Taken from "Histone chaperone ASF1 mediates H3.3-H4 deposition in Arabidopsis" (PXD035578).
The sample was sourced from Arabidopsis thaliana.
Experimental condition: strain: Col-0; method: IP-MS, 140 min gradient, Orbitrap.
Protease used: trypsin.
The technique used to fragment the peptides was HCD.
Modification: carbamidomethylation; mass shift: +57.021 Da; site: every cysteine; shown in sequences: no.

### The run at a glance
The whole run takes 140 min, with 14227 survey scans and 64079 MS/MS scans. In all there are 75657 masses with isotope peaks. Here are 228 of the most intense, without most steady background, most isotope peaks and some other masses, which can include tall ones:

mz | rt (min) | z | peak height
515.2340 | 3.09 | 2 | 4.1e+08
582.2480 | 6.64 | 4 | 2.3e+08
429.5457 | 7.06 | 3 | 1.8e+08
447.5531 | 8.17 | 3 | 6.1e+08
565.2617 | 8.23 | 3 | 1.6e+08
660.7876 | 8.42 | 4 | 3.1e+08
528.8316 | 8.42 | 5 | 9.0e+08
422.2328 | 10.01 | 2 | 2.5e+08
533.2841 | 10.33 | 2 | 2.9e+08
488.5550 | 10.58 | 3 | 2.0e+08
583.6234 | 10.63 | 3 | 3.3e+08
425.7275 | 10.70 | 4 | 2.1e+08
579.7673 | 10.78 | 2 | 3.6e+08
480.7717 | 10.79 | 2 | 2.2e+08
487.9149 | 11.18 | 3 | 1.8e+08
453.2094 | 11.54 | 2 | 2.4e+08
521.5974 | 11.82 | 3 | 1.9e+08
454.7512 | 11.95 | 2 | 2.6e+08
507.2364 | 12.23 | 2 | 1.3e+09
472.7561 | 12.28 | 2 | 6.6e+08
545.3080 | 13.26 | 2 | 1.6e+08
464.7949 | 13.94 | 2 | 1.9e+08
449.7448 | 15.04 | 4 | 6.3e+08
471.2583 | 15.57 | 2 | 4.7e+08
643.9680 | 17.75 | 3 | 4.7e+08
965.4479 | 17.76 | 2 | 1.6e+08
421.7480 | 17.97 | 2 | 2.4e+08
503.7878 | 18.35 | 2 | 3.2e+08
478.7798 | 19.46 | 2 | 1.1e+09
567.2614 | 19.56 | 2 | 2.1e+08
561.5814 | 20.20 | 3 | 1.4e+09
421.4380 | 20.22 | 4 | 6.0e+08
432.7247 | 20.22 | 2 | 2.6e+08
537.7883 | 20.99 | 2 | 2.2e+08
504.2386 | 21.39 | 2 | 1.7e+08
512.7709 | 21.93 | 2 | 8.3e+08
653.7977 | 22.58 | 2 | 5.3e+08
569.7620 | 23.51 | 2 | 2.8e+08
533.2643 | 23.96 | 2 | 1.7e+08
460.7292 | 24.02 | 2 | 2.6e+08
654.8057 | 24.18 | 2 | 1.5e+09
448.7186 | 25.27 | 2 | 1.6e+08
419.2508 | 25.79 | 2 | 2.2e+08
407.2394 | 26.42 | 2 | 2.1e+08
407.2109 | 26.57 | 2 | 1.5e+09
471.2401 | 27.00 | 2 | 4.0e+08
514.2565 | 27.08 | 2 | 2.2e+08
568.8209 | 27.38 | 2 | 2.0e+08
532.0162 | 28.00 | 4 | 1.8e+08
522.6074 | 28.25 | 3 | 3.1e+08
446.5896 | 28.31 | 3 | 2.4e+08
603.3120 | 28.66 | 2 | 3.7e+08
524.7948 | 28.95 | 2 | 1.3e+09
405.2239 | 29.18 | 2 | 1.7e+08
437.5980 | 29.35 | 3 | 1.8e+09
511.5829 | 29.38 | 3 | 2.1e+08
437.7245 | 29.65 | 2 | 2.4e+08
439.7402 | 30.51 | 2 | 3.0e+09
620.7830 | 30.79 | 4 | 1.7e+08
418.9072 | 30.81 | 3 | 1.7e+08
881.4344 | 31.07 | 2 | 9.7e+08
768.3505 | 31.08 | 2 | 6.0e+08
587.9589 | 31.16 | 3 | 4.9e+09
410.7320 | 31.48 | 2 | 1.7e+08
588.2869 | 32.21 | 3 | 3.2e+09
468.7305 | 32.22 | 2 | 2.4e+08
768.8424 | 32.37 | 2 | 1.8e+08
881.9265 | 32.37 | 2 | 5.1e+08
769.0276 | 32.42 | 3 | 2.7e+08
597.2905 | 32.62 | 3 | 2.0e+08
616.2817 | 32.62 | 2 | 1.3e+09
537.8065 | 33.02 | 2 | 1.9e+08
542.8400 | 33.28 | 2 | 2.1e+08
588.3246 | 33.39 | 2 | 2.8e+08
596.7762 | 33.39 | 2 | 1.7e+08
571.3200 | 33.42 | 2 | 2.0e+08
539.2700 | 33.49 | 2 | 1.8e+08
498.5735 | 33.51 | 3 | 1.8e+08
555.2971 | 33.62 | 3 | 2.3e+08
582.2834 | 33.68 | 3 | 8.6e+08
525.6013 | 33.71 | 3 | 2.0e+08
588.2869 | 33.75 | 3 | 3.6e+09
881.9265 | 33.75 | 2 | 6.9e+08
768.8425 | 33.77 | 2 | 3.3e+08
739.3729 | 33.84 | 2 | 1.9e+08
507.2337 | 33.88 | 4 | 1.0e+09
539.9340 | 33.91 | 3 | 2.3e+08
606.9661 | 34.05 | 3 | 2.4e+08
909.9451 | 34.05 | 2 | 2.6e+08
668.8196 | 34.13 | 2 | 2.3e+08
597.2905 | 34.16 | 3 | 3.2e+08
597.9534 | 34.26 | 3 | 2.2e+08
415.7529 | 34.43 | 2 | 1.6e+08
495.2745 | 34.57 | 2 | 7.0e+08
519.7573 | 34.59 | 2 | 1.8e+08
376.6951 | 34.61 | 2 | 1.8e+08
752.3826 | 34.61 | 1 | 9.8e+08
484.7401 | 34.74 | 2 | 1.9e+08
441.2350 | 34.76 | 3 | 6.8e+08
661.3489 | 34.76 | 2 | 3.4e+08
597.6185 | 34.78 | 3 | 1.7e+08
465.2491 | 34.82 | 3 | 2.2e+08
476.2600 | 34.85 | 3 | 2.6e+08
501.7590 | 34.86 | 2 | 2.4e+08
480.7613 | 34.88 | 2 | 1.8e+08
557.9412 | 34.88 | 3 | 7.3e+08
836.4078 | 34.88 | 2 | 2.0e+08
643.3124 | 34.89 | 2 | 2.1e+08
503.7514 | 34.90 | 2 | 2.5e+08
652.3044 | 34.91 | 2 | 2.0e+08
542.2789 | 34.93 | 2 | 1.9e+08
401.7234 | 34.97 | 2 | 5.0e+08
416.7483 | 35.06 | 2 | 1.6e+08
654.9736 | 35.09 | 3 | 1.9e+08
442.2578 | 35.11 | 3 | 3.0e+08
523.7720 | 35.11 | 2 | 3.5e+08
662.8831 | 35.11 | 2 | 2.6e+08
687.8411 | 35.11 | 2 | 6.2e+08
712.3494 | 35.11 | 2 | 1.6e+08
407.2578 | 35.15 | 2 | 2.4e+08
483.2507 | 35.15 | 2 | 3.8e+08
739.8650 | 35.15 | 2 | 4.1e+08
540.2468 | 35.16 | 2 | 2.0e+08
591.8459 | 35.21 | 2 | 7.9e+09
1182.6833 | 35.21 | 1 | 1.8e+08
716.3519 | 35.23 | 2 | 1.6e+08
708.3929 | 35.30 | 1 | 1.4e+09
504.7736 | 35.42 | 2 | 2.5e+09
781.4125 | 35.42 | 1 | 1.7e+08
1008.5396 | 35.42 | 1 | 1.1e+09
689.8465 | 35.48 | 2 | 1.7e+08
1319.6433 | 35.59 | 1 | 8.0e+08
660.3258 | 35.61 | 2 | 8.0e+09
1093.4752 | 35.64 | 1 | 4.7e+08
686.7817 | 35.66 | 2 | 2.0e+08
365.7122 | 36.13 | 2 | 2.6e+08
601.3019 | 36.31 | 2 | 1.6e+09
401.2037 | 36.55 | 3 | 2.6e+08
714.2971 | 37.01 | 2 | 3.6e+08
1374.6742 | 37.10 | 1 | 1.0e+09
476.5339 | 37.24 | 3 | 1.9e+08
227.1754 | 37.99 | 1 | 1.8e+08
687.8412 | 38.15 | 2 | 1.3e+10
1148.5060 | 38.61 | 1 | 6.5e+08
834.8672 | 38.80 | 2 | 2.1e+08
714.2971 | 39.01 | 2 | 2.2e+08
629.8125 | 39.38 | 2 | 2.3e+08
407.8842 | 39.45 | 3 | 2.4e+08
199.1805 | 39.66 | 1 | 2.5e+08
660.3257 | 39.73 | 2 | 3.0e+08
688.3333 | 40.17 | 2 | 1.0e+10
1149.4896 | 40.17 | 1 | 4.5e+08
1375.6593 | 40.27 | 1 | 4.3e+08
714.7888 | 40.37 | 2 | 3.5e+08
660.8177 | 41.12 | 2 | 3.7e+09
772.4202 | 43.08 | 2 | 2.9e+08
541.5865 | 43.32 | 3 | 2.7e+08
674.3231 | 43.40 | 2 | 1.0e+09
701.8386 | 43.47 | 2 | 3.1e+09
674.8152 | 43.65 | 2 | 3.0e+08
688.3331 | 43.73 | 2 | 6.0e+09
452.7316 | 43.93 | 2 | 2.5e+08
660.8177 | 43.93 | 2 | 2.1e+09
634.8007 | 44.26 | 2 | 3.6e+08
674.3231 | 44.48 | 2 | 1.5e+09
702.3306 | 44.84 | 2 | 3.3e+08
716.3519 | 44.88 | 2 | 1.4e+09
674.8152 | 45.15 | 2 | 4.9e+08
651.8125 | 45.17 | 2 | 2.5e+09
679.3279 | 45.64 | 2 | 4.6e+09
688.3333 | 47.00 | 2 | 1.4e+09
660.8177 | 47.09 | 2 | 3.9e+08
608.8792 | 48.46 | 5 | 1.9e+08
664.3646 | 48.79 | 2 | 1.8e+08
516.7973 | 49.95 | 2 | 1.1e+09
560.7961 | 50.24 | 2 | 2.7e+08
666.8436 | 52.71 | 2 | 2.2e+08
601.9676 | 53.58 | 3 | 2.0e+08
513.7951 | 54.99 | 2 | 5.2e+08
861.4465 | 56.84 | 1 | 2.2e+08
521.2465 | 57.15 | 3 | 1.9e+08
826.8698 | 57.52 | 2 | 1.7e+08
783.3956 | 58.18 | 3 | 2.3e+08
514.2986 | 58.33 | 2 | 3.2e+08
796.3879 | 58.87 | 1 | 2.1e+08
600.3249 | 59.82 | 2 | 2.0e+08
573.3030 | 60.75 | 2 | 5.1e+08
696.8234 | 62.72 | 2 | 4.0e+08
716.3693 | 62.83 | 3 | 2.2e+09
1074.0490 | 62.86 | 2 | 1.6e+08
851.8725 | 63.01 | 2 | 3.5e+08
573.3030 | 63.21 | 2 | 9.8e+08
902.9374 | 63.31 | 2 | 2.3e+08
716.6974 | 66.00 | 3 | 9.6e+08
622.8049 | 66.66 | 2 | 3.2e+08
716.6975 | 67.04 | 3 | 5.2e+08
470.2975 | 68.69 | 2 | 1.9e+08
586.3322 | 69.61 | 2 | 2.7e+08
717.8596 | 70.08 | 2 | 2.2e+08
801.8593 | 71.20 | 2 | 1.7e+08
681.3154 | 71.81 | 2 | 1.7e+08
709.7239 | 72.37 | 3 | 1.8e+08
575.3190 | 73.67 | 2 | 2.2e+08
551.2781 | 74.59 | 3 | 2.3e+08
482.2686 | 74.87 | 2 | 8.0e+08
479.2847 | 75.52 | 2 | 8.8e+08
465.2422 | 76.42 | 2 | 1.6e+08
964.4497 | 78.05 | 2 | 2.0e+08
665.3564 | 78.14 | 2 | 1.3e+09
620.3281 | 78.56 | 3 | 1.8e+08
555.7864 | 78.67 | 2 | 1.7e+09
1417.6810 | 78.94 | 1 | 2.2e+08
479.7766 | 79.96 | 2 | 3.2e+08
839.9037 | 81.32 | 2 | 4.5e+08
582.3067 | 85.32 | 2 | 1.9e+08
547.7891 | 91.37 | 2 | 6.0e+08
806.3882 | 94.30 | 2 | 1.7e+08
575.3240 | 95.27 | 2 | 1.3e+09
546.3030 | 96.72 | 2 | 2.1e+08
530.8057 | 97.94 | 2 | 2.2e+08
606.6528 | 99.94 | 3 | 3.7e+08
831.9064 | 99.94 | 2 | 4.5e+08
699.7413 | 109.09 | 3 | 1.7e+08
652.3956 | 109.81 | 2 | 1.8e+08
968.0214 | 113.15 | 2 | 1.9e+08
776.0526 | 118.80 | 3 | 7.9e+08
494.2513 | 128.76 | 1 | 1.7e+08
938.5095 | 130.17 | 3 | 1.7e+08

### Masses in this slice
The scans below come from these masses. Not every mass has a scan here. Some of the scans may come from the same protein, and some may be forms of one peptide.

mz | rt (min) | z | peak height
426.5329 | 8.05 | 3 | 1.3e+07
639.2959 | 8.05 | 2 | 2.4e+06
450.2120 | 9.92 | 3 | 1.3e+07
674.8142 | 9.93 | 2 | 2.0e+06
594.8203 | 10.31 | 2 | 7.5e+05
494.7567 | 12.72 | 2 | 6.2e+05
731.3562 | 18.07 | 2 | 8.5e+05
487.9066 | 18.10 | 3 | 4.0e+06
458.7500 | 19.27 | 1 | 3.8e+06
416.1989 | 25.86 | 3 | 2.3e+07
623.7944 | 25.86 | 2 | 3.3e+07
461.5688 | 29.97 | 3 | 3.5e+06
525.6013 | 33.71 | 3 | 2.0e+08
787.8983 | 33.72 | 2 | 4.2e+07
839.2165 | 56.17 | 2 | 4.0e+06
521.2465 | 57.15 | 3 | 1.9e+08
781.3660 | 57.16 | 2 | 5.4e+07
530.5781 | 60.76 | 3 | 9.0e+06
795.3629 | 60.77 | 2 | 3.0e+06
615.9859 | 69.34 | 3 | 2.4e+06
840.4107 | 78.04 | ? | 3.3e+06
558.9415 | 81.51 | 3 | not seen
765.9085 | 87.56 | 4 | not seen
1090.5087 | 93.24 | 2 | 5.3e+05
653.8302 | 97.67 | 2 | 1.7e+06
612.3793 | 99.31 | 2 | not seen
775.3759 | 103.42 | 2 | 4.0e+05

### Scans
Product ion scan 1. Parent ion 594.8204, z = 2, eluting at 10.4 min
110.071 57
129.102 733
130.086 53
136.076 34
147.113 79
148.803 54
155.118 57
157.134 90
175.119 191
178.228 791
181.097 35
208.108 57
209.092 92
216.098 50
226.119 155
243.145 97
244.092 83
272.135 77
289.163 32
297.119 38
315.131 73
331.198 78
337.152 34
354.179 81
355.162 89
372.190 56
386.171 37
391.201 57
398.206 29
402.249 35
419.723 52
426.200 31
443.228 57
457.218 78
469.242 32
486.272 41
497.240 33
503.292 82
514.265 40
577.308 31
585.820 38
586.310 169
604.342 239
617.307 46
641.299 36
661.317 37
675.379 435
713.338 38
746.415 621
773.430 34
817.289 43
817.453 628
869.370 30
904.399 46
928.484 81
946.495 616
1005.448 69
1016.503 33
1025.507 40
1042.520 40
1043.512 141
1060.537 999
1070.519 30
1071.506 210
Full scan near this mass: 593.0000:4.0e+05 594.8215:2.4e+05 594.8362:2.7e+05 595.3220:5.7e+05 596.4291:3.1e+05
Assignment: KNEAAATTLNR (99%)
Fragment annotation: y(1) 175.119, y(2) 289.163, y(3) 402.249, y(4) 503.292, y(5) 604.342, y(6) 675.379, y(7) 746.415, y(8) 817.453, y(9) 946.495, y(10) 1060.537, b(2) 243.145, b(3) 372.190, b(4) 443.228, b(5) 514.265, y(2)-NH3 272.135, y(4)-NH3 486.272, y(9)-H2O 928.484, y(10)-H2O 1042.520, y(10)-NH3 1043.512, b(2)-NH3 226.119, b(3)-H2O 354.179, b(3)-NH3 355.162, b(4)-NH3 426.200, b(5)-NH3 497.240, parent-H2O++ 585.820, parent-NH3++ 586.310, internal-NE-CO 216.098, internal-NE 244.092, internal-NEA-H2O 297.119, internal-NEA 315.131

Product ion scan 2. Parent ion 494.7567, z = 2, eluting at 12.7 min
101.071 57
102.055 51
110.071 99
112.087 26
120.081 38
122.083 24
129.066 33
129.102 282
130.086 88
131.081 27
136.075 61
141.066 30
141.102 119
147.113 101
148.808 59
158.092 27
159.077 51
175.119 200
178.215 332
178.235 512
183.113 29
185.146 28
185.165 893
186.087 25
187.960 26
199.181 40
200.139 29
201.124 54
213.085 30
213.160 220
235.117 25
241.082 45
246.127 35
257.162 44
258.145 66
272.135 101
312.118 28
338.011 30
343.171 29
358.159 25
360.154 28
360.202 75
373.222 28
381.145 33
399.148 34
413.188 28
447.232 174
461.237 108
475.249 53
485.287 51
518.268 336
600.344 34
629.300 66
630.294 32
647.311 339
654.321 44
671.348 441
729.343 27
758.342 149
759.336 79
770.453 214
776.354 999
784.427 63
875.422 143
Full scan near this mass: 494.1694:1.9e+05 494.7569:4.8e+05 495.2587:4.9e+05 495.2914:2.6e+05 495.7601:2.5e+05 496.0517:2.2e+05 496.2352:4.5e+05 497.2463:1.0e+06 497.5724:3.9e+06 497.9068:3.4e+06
Assignment: LVEEASANR (99%)
Fragment annotation: y(1) 175.119, y(3) 360.202, y(4) 447.232, y(5) 518.268, y(6) 647.311, y(7) 776.354, y(8) 875.422, b(2) 213.160, y(1)-NH3 158.092, y(2)-NH3 272.135, y(3)-NH3 343.171, y(6)-H2O 629.300, y(7)-H2O 758.342, a(2) 185.165, internal-AS-CO 131.081, internal-AS-H2O 141.066, internal-AS 159.077, internal-AN 186.087, internal-VEE 358.159, immonium E 102.055, immonium R-NH3 112.087

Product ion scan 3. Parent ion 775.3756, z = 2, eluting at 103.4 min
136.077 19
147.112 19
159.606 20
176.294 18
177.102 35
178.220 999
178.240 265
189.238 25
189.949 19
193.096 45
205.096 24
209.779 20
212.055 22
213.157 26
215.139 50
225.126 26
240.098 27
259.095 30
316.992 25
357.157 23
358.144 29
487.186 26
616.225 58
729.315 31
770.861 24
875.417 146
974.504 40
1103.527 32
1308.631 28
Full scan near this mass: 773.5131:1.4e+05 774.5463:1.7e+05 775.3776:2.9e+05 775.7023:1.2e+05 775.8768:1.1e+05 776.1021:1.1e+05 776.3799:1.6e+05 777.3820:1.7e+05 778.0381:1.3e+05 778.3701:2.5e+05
Assignment: ELGFEVPMEEEIK (75%) / something else (25%)
Fragment annotation: y(1) 147.112, y(7) 875.417, y(8) 974.504, y(9) 1103.527, b(2)-H2O 225.126, a(2) 215.139

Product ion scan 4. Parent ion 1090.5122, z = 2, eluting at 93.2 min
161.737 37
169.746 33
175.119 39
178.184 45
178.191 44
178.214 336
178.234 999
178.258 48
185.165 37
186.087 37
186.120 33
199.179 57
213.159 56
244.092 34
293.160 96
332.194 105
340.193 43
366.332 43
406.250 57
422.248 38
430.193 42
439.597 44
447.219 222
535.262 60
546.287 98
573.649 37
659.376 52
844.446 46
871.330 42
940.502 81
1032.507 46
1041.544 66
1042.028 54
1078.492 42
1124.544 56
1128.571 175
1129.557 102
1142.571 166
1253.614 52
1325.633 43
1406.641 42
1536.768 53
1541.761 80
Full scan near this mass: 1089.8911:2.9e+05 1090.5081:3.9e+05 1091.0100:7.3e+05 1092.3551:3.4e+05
Assignment: no confident match

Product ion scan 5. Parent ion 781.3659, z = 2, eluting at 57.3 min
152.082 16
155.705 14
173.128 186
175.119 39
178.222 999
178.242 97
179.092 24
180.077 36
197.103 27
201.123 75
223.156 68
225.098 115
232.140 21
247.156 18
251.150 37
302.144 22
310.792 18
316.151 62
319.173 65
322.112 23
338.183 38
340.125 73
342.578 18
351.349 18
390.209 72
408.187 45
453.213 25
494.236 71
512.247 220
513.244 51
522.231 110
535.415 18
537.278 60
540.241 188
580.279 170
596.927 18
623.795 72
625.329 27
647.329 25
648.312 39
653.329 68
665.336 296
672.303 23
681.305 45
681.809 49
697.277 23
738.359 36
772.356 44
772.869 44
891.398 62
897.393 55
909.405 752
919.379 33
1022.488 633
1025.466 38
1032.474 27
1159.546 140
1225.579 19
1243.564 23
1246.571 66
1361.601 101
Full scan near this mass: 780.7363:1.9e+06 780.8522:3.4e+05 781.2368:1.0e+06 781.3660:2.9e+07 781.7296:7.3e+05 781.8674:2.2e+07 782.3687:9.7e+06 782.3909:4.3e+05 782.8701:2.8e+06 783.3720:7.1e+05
Assignment: SLDSHIEDQFASGR (99%)
Fragment annotation: y(1) 175.119, y(2) 232.140, y(3) 319.173, y(4) 390.209, y(5) 537.278, y(6) 665.336, y(8) 909.405, y(9) 1022.488, y(10) 1159.546, y(10)++ 580.279, y(11) 1246.571, y(11)++ 623.795, y(12) 1361.601, y(12)++ 681.305, b(2) 201.123, b(3) 316.151, b(5) 540.241, b(6) 653.329, b(8) 897.393, b(11) 1243.564, y(3)-NH3 302.144, y(6)-H2O 647.329, y(6)-NH3 648.312, y(8)-H2O 891.398, y(12)-H2O++ 672.303, b(5)-H2O 522.231, a(2) 173.128, a(5) 512.247, a(6) 625.329, parent-H2O++ 772.356, internal-SH-CO 197.103, internal-HI-CO 223.156, internal-SH 225.098, internal-HI 251.150, internal-DSH-H2O 322.112, internal-SHI 338.183, internal-DSH 340.125, y(12)++ iso1 681.809

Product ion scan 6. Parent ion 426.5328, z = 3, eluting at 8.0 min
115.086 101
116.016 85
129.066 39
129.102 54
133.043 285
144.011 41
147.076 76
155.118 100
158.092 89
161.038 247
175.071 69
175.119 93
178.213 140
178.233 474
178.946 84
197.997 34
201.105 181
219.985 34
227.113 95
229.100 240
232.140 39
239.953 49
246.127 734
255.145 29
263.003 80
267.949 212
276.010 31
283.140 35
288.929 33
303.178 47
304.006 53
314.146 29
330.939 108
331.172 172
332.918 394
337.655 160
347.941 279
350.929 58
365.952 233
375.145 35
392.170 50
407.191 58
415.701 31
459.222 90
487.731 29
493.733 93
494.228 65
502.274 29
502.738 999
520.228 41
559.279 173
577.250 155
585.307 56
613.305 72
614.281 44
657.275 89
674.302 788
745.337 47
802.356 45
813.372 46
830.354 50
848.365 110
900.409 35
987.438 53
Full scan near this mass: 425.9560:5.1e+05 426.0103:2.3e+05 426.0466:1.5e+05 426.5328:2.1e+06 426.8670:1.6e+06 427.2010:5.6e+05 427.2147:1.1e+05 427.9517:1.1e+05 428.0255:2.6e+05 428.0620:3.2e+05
Assignment: CISSRPGQCGR (99%)
Fragment annotation: y(1) 175.119, y(2) 232.140, y(3) 392.170, y(4) 520.228, y(5) 577.250, y(6) 674.302, y(6)++ 337.655, y(7)++ 415.701, y(8)++ 459.222, y(9)++ 502.738, y(10)++ 559.279, y(1)-NH3 158.092, y(3)-NH3 375.145, y(6)-NH3 657.275, y(7)-NH3 813.372, y(7)-NH3++ 407.191, y(8)-NH3 900.409, y(9)-NH3 987.438, y(9)-H2O++ 493.733, y(9)-NH3++ 494.228, a(1) 133.043, a(2) 246.127, internal-SS-CO 147.076, internal-SS 175.071, internal-PGQ 283.140, internal-SSR 331.172

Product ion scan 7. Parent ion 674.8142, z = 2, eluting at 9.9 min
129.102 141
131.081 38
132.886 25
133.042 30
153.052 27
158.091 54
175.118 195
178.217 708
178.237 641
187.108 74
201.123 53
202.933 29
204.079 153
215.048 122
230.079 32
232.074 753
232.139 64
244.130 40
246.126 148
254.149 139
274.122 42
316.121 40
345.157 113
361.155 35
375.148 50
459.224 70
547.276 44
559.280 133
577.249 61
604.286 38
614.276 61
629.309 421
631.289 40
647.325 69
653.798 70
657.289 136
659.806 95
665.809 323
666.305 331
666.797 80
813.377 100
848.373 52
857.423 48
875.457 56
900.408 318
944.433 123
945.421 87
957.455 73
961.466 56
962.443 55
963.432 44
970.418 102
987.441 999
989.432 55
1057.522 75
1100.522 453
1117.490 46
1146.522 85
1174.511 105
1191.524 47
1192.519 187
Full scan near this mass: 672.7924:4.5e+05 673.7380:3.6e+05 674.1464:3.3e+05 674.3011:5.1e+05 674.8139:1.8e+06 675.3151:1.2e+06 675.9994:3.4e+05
Against scan 6, this peptide measures about 71.04 Da heavier. Shared peaks include that scan's y(1), y(2), y(5), y(8)++ and y(10)++.
Assignment: ACISSRPGQCGR (98%)
Fragment annotation: y(1) 175.118, y(2) 232.139, y(5) 577.249, y(8)++ 459.224, y(10)++ 559.280, b(2) 232.074, b(3) 345.157, b(9) 957.455, b(10) 1117.490, b(11) 1174.511, y(1)-NH3 158.091, y(3)-NH3 375.148, y(7)-NH3 813.377, y(8)-NH3 900.408, y(9)-NH3 987.441, y(10)-NH3 1100.522, a(2) 204.079, parent-H2O++ 665.809, parent-NH3++ 666.305, internal-IS 201.123, internal-CI-CO 246.126, internal-CI 274.122, internal-CIS 361.155, immonium C(cam) 133.042

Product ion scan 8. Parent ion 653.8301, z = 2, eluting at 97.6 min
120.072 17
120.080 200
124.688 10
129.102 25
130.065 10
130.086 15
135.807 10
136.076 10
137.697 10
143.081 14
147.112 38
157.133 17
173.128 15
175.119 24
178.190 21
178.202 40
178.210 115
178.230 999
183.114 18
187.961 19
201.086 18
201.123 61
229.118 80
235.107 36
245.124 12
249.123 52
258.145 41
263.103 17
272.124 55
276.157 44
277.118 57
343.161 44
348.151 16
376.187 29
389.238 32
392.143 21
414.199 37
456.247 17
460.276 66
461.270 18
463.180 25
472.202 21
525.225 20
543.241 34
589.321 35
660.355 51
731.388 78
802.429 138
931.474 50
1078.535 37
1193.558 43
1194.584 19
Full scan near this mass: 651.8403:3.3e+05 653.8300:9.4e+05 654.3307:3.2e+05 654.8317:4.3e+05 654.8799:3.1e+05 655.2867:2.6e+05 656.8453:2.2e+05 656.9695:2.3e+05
Assignment: LDFEAAAEAIEK (99%)
Fragment annotation: y(1) 147.112, y(2) 276.157, y(3) 389.238, y(4) 460.276, y(5) 589.321, y(6) 660.355, y(7) 731.388, y(8) 802.429, y(9) 931.474, y(10) 1078.535, y(11) 1193.558, b(2) 229.118, b(3) 376.187, y(1)-H2O 129.102, y(1)-NH3 130.086, y(2)-H2O 258.145, a(2) 201.123, internal-EAA 272.124, internal-EAAA 343.161, internal-DFE 392.143, internal-DFEA 463.180, immonium F 120.080

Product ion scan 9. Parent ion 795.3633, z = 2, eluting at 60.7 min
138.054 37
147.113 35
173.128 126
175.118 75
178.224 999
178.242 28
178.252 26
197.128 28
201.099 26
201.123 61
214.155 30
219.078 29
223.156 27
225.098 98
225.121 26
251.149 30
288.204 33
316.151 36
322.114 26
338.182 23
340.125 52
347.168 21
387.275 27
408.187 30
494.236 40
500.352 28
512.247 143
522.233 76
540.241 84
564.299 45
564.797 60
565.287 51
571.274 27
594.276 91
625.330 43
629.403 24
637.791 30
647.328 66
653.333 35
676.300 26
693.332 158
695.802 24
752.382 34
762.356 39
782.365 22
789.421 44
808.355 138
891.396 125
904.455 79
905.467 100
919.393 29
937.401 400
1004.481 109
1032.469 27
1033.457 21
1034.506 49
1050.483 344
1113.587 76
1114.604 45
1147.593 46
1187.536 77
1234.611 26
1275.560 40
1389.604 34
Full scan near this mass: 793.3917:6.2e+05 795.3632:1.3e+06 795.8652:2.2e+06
Compared with scan 5, the neutral mass is about 27.99 Da heavier. The peaks in common include scan 5's b(2), b(3), b(5), b(6) and y(1). Shifted by that mass: scan 5's y(3) to 347.168, y(6) to 693.332, y(8) to 937.401, y(9) to 1050.483, y(10) to 1187.536.
Assignment: SLDSHIEDQFAS(fo)GR (85%) / something else (15%)
Fragment annotation: y(1) 175.118, y(3) 347.168, y(6) 693.332, y(7) 808.355, y(8) 937.401, y(9) 1050.483, y(10) 1187.536, y(10)++ 594.276, y(11)++ 637.791, y(12) 1389.604, b(2) 201.123, b(3) 316.151, b(5) 540.241, b(6) 653.333, b(7) 782.365, y(6)-NH3 676.300, y(8)-H2O 919.393, y(9)-H2O 1032.469, y(9)-NH3 1033.457, b(5)-H2O 522.233, a(2) 173.128, a(5) 512.247, a(6) 625.330, internal-DSH-H2O 322.114, internal-SHI 338.182, internal-DSH 340.125

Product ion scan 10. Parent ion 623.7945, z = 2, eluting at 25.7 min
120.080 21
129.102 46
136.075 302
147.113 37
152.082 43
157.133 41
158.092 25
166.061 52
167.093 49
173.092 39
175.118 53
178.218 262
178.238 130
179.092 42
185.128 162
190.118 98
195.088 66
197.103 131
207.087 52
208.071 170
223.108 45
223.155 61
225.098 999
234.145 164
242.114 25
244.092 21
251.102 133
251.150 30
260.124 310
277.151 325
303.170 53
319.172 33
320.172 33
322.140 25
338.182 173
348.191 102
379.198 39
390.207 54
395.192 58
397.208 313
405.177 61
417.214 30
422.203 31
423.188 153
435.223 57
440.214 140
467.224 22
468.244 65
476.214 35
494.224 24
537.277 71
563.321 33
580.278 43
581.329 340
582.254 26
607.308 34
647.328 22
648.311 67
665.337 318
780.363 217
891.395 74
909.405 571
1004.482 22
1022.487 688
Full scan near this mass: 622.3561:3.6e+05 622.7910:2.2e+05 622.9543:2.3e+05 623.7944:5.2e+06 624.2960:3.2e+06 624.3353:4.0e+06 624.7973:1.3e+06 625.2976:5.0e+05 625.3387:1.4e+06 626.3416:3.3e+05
Against scan 5, this peptide measures about 315.14 Da lighter. Shared peaks include scan 5's y(1), y(3), y(4), y(5), y(6), y(8), y(9) and y(10)++. Moved by the same mass: that scan's b(5) to 225.098 (b(2) here), b(6) to 338.182 (b(3) here), b(8) to 582.254 (b(5) here).
Assignment: SHIEDQFASGR (99%)
Fragment annotation: y(1) 175.118, y(3) 319.172, y(4) 390.207, y(5) 537.277, y(6) 665.337, y(7) 780.363, y(8) 909.405, y(9) 1022.487, y(10)++ 580.278, b(2) 225.098, b(3) 338.182, b(4) 467.224, b(5) 582.254, y(1)-NH3 158.092, y(6)-H2O 647.328, y(6)-NH3 648.311, y(8)-H2O 891.395, y(9)-H2O 1004.482, b(2)-H2O 207.087, b(3)-H2O 320.172, a(2) 197.103, internal-HI-CO 223.155, internal-DQ 244.092, internal-HI 251.150, immonium F 120.080

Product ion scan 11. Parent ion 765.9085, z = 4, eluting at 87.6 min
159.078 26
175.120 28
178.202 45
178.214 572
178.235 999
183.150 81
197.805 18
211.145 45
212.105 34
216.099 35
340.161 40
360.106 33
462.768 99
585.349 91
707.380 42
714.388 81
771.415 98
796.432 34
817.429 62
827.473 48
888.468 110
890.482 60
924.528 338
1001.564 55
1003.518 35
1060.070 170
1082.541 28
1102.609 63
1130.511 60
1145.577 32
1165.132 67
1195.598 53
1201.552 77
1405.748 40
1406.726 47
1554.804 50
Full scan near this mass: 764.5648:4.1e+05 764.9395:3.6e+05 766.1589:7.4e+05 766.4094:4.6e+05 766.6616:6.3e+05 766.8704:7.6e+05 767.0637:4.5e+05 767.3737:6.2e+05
Assignment: no confident match

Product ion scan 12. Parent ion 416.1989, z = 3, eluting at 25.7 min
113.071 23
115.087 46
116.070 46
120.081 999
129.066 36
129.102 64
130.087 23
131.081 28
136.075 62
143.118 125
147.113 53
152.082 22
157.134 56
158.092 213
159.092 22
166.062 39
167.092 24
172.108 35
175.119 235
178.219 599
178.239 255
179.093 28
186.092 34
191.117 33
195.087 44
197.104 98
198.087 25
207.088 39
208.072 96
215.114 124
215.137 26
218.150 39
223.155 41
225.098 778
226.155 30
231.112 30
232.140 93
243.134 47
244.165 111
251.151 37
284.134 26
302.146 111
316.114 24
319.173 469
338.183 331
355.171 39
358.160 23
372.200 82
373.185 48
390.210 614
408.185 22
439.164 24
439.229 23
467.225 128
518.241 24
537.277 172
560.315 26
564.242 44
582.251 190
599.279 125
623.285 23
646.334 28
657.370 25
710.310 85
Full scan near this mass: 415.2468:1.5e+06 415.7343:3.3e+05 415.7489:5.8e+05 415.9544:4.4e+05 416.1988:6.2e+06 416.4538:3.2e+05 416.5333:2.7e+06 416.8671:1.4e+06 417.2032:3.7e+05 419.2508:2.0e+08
Same neutral mass as scan 10, at another charge and at about the same time. Shared peaks include that scan's b(2), b(3), b(4), b(5), y(1), y(3), y(4) and y(5).
Assignment: SHIEDQFASGR (99%)
Fragment annotation: y(1) 175.119, y(2) 232.140, y(3) 319.173, y(4) 390.210, y(5) 537.277, b(2) 225.098, b(3) 338.183, b(4) 467.225, b(5) 582.251, b(6) 710.310, y(1)-NH3 158.092, y(2)-NH3 215.114, y(3)-NH3 302.146, y(4)-H2O 372.200, y(4)-NH3 373.185, b(2)-H2O 207.088, b(5)-H2O 564.242, a(2) 197.104, a(4) 439.229, internal-HI-CO 223.155, internal-IE 243.134, internal-HI 251.151, internal-IED 358.160, immonium F 120.081

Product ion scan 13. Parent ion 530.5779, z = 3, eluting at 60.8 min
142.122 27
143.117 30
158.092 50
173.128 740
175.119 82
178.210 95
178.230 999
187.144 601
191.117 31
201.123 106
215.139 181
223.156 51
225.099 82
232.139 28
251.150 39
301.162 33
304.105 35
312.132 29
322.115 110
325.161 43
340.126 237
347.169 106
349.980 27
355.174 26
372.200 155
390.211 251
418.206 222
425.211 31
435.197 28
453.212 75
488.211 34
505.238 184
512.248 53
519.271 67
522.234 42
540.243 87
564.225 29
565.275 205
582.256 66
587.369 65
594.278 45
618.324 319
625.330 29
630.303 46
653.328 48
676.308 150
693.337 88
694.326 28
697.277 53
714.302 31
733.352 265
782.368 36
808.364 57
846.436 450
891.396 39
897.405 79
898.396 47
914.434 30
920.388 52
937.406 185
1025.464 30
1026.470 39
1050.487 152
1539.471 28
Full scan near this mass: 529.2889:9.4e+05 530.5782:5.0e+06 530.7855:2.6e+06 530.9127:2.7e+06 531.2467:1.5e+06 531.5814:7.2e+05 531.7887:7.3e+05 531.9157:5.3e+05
The same neutral mass as scan 9, in a different charge state and at about the same time. The peaks in common include scan 9's b(7), y(1), y(3), y(6), y(7), y(8), y(9) and y(10)++.
Assignment: SLDSHIEDQFAS(fo)GR (90%)
Fragment annotation: y(1) 175.119, y(2) 232.139, y(3) 347.169, y(4) 418.206, y(5) 565.275, y(6) 693.337, y(7) 808.364, y(8) 937.406, y(9) 1050.487, y(10)++ 594.278, b(2) 201.123, b(5) 540.243, b(6) 653.328, b(7) 782.368, b(8) 897.405, b(9) 1025.464, y(1)-NH3 158.092, y(6)-NH3 676.308, y(8)-NH3 920.388, b(5)-H2O 522.234, a(2) 173.128, a(5) 512.248, a(6) 625.330, internal-DSH-H2O 322.115, internal-DSH 340.126, internal-LDSH 453.212

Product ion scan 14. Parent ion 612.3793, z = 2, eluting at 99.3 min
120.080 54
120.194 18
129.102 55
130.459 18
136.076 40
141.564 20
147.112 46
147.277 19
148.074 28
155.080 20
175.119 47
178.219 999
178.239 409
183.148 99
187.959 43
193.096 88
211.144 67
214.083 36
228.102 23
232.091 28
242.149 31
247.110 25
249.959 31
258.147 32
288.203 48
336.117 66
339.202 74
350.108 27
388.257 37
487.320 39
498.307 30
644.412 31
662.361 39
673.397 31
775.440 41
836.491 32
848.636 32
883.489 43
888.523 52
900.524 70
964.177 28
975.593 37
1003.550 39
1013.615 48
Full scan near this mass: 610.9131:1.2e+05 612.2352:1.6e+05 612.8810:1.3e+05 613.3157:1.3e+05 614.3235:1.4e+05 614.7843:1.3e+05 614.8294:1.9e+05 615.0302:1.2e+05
Assignment: IPLQVWVIQK (99%)
Fragment annotation: y(1) 147.112, y(3) 388.257, y(4) 487.320, y(5) 673.397, y(7) 900.524, y(8) 1013.615, b(2) 211.144, b(7) 836.491, y(1)-H2O 129.102, y(2)-NH3 258.147, y(7)-NH3 883.489, a(2) 183.148

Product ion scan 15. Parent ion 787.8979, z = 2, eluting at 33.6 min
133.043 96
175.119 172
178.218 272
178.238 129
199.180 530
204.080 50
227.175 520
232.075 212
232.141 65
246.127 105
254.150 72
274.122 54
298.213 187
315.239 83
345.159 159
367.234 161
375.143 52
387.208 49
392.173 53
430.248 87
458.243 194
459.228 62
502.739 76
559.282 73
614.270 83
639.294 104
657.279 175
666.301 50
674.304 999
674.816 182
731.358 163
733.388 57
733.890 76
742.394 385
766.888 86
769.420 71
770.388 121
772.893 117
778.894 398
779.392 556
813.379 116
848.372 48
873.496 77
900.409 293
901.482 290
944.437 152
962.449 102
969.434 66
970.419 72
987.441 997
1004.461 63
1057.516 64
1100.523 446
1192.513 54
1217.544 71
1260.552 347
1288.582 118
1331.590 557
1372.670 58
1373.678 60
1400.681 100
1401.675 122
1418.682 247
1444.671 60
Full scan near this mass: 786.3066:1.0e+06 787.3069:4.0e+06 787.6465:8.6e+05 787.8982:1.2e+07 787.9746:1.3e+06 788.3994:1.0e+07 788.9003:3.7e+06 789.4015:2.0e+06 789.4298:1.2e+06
Compared with scan 7, the neutral mass is about 226.17 Da heavier. The peaks in common include scan 7's y(1), y(2), y(8)++ and y(10)++. Moved by the same mass: scan 7's b(2) to 458.243 (b(4) here), b(11) to 1400.681 (b(13) here).
Assignment: LLACISSRPGQCGR (99%)
Fragment annotation: y(1) 175.119, y(2) 232.141, y(3) 392.173, y(6) 674.304, y(8)++ 459.228, y(9) 1004.461, y(9)++ 502.739, y(10)++ 559.282, y(11)++ 639.294, y(12)++ 674.816, y(13)++ 731.358, b(2) 227.175, b(3) 298.213, b(4) 458.243, b(8) 901.482, b(13) 1400.681, y(3)-NH3 375.143, y(6)-NH3 657.279, y(7)-NH3 813.379, y(8)-NH3 900.409, y(9)-NH3 987.441, y(10)-NH3 1100.523, y(11)-NH3 1260.552, y(12)-NH3 1331.590, y(12)-NH3++ 666.301, y(13)-NH3 1444.671, a(2) 199.180, a(4) 430.248, a(8) 873.496, parent-H2O++ 778.894, parent-NH3++ 779.392, internal-AC-CO 204.080, internal-AC 232.075, internal-CI-CO 246.127, internal-CI 274.122, internal-LAC 345.159, immonium C(cam) 133.043, b(13) iso1 1401.675

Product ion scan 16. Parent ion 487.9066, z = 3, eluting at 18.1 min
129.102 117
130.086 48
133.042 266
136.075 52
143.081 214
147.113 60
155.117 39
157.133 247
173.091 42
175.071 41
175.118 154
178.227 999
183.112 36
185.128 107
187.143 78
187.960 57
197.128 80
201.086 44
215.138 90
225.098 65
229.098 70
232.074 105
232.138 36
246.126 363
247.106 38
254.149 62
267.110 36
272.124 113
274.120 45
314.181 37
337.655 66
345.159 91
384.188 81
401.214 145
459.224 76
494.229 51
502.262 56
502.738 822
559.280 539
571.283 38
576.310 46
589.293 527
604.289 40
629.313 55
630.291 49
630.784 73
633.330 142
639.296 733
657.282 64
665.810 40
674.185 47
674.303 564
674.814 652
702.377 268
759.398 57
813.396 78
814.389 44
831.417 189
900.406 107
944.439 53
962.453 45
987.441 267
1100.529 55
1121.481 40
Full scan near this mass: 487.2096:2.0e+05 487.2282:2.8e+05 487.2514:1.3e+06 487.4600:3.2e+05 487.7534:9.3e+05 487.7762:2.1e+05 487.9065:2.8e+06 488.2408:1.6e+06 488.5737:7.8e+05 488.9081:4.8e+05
Compared with scan 15, the neutral mass is about 113.08 Da lighter. The peaks in common include that scan's y(1), y(2), y(6), y(8)++, y(9)++, y(10)++, y(11)++ and y(12)++. Shifted by that mass: that scan's b(3) to 185.128 (b(2) here), b(4) to 345.159 (b(3) here).
Assignment: LACISSRPGQCGR (99%)
Fragment annotation: y(1) 175.118, y(2) 232.138, y(6) 674.303, y(6)++ 337.655, y(8)++ 459.224, y(9)++ 502.738, y(10)++ 559.280, y(11)++ 639.296, y(12)++ 674.814, b(2) 185.128, b(3) 345.159, y(6)-NH3 657.282, y(8)-NH3 900.406, y(9)-NH3 987.441, y(9)-NH3++ 494.229, y(10)-NH3 1100.529, y(11)-H2O++ 630.291, y(11)-NH3++ 630.784, y(12)-H2O++ 665.810, a(2) 157.133, internal-SS 175.071, internal-AC 232.074, internal-CI-CO 246.126, internal-CI 274.120, immonium C(cam) 133.042

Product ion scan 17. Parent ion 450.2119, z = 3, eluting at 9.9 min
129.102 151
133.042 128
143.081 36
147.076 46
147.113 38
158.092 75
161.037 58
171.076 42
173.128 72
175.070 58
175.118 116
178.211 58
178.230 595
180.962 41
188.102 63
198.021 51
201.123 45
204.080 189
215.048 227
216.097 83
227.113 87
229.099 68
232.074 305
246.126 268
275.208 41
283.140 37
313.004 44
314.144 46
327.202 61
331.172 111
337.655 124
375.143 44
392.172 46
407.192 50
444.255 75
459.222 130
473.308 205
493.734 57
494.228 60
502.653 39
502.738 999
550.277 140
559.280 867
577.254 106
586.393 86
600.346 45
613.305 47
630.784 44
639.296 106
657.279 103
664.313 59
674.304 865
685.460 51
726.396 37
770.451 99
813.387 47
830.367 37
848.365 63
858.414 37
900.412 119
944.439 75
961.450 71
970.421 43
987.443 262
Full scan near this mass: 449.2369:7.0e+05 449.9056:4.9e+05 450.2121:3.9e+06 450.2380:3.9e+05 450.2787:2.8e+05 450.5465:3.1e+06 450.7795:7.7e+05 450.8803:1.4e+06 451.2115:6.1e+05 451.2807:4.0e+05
The same neutral mass as scan 7, in a different charge state and at about the same time. The peaks in common include that scan's b(2), y(1), y(5), y(8)++ and y(10)++.
Assignment: ACISSRPGQCGR (99%)
Fragment annotation: y(1) 175.118, y(3) 392.172, y(5) 577.254, y(6) 674.304, y(6)++ 337.655, y(8)++ 459.222, y(9)++ 502.738, y(10)++ 559.280, y(11)++ 639.296, b(2) 232.074, y(1)-NH3 158.092, y(3)-NH3 375.143, y(6)-NH3 657.279, y(7)-NH3++ 407.192, y(8)-NH3 900.412, y(9)-NH3 987.443, y(9)-H2O++ 493.734, y(9)-NH3++ 494.228, y(10)-H2O++ 550.277, y(11)-NH3++ 630.784, a(2) 204.080, internal-SS-CO 147.076, internal-IS-CO 173.128, internal-SS 175.070, internal-IS 201.123, internal-PGQ 283.140, internal-SSR 331.172, internal-ISSR 444.255, immonium C(cam) 133.042

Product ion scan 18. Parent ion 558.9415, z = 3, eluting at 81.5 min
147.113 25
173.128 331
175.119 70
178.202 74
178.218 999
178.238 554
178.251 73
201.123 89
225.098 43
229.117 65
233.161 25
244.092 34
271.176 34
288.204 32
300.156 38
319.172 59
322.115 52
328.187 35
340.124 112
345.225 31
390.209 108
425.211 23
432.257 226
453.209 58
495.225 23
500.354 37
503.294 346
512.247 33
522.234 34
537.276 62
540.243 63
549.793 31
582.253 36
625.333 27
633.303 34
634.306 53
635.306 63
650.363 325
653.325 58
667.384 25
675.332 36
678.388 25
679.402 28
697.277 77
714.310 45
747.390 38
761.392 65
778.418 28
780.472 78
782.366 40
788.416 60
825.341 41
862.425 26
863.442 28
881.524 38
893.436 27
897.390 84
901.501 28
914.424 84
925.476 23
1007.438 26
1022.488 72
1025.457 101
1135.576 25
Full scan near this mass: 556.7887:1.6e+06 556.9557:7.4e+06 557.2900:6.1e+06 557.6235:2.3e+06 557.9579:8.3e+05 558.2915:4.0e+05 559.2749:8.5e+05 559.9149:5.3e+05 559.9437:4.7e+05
Against scan 5, the neutral mass is about 113.09 Da heavier. Recurring here: that scan's b(2), b(5), b(6) and b(8). Moved by the same mass: that scan's y(1) to 288.204 (y(2) here), y(2) to 345.225 (y(3) here), y(3) to 432.257 (y(4) here), y(4) to 503.294 (y(5) here), y(5) to 650.363 (y(6) here).
Assignment: SLDSHIEDQFASGRL (98%)
Fragment annotation: y(2) 288.204, y(3) 345.225, y(4) 432.257, y(5) 503.294, y(6) 650.363, y(7) 778.418, y(8) 893.436, y(9) 1022.488, y(10) 1135.576, b(2) 201.123, b(5) 540.243, b(6) 653.325, b(7) 782.366, b(8) 897.390, b(9) 1025.457, y(2)-NH3 271.176, y(7)-NH3 761.392, b(5)-H2O 522.234, b(6)-H2O 635.306, b(9)-H2O 1007.438, a(2) 173.128, a(5) 512.247, a(6) 625.333, internal-DSH-H2O 322.115, internal-DSH 340.124, internal-LDSH 453.209

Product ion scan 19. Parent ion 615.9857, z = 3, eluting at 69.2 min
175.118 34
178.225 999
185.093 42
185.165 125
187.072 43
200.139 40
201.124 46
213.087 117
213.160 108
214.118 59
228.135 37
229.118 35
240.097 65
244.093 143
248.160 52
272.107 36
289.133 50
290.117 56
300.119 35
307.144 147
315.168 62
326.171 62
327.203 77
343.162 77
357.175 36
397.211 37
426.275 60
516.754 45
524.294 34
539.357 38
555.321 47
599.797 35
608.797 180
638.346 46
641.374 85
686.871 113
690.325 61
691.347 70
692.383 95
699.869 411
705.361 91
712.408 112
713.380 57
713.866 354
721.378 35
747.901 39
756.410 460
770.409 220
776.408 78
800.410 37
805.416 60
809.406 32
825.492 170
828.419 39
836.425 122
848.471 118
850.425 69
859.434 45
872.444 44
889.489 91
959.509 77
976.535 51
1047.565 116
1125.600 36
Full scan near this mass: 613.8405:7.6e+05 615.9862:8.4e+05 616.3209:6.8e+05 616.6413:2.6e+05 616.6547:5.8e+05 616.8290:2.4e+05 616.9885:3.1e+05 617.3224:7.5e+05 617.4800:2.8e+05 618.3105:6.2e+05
Assignment: REEFQWRPSPLLCK (90%)
Fragment annotation: y(2) 307.144, b(5) 690.325, b(7)++ 516.754, b(9)++ 608.797, b(11)++ 713.866, b(12)++ 770.409, b(13)++ 850.425, y(2)-H2O 289.133, y(2)-NH3 290.117, y(13)-H2O++ 836.425, b(9)-H2O++ 599.797

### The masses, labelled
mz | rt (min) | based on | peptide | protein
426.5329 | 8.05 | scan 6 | CISSRPGQCGR | RPS8A
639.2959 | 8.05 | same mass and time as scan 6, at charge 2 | CISSRPGQCGR | RPS8A
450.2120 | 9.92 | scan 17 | ACISSRPGQCGR | RPS8A
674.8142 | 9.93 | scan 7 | ACISSRPGQCGR | RPS8A
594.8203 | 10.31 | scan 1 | KNEAAATTLNR | TGH
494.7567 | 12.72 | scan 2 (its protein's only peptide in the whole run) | LVEEASANR | GTE3 (rests on one peptide)
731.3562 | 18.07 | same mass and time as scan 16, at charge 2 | LACISSRPGQCGR | RPS8A
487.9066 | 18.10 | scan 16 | LACISSRPGQCGR | RPS8A
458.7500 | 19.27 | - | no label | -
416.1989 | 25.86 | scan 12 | SHIEDQFASGR | RPS8A
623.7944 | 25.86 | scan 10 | SHIEDQFASGR | RPS8A
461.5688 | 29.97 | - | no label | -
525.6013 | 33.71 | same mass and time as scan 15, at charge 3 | LLACISSRPGQCGR | RPS8A
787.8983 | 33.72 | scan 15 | LLACISSRPGQCGR | RPS8A
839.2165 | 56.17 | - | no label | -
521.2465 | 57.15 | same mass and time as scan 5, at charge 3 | SLDSHIEDQFASGR | RPS8A
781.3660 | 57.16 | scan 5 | SLDSHIEDQFASGR | RPS8A
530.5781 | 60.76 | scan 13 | SLDSHIEDQFAS(fo)GR | RPS8A
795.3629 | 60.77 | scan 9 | SLDSHIEDQFAS(fo)GR | RPS8A
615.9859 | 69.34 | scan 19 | REEFQWRPSPLLCK | TGH
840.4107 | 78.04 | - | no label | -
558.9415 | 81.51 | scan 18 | SLDSHIEDQFASGRL | RPS8A
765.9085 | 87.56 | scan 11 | no label | -
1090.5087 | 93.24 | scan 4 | no label | -
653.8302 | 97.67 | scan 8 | LDFEAAAEAIEK | TGH
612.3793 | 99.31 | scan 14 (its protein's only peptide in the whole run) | IPLQVWVIQK | leucine--tRNA ligase (A0A7G2E046) (rests on one peptide)
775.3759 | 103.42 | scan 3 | ELGFEVPMEEEIK (uncertain) | TGH, if the peptide is right

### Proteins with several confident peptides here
- Scans 1, 8 and 19: 3 peptides of G patch domain-containing protein TGH (TGH, Q8GXN9). These scans cover residues 576-587, 636-649 and 747-757 of its 930 residues. Scan 3 may belong here too.
- Scans 5, 6, 7, 9, 10, 12, 13, 15, 16, 17 and 18: 7 peptides of Small ribosomal subunit protein eS8z (RPS8A, Q93VG5). These scans cover residues 168-195 of its 222 residues.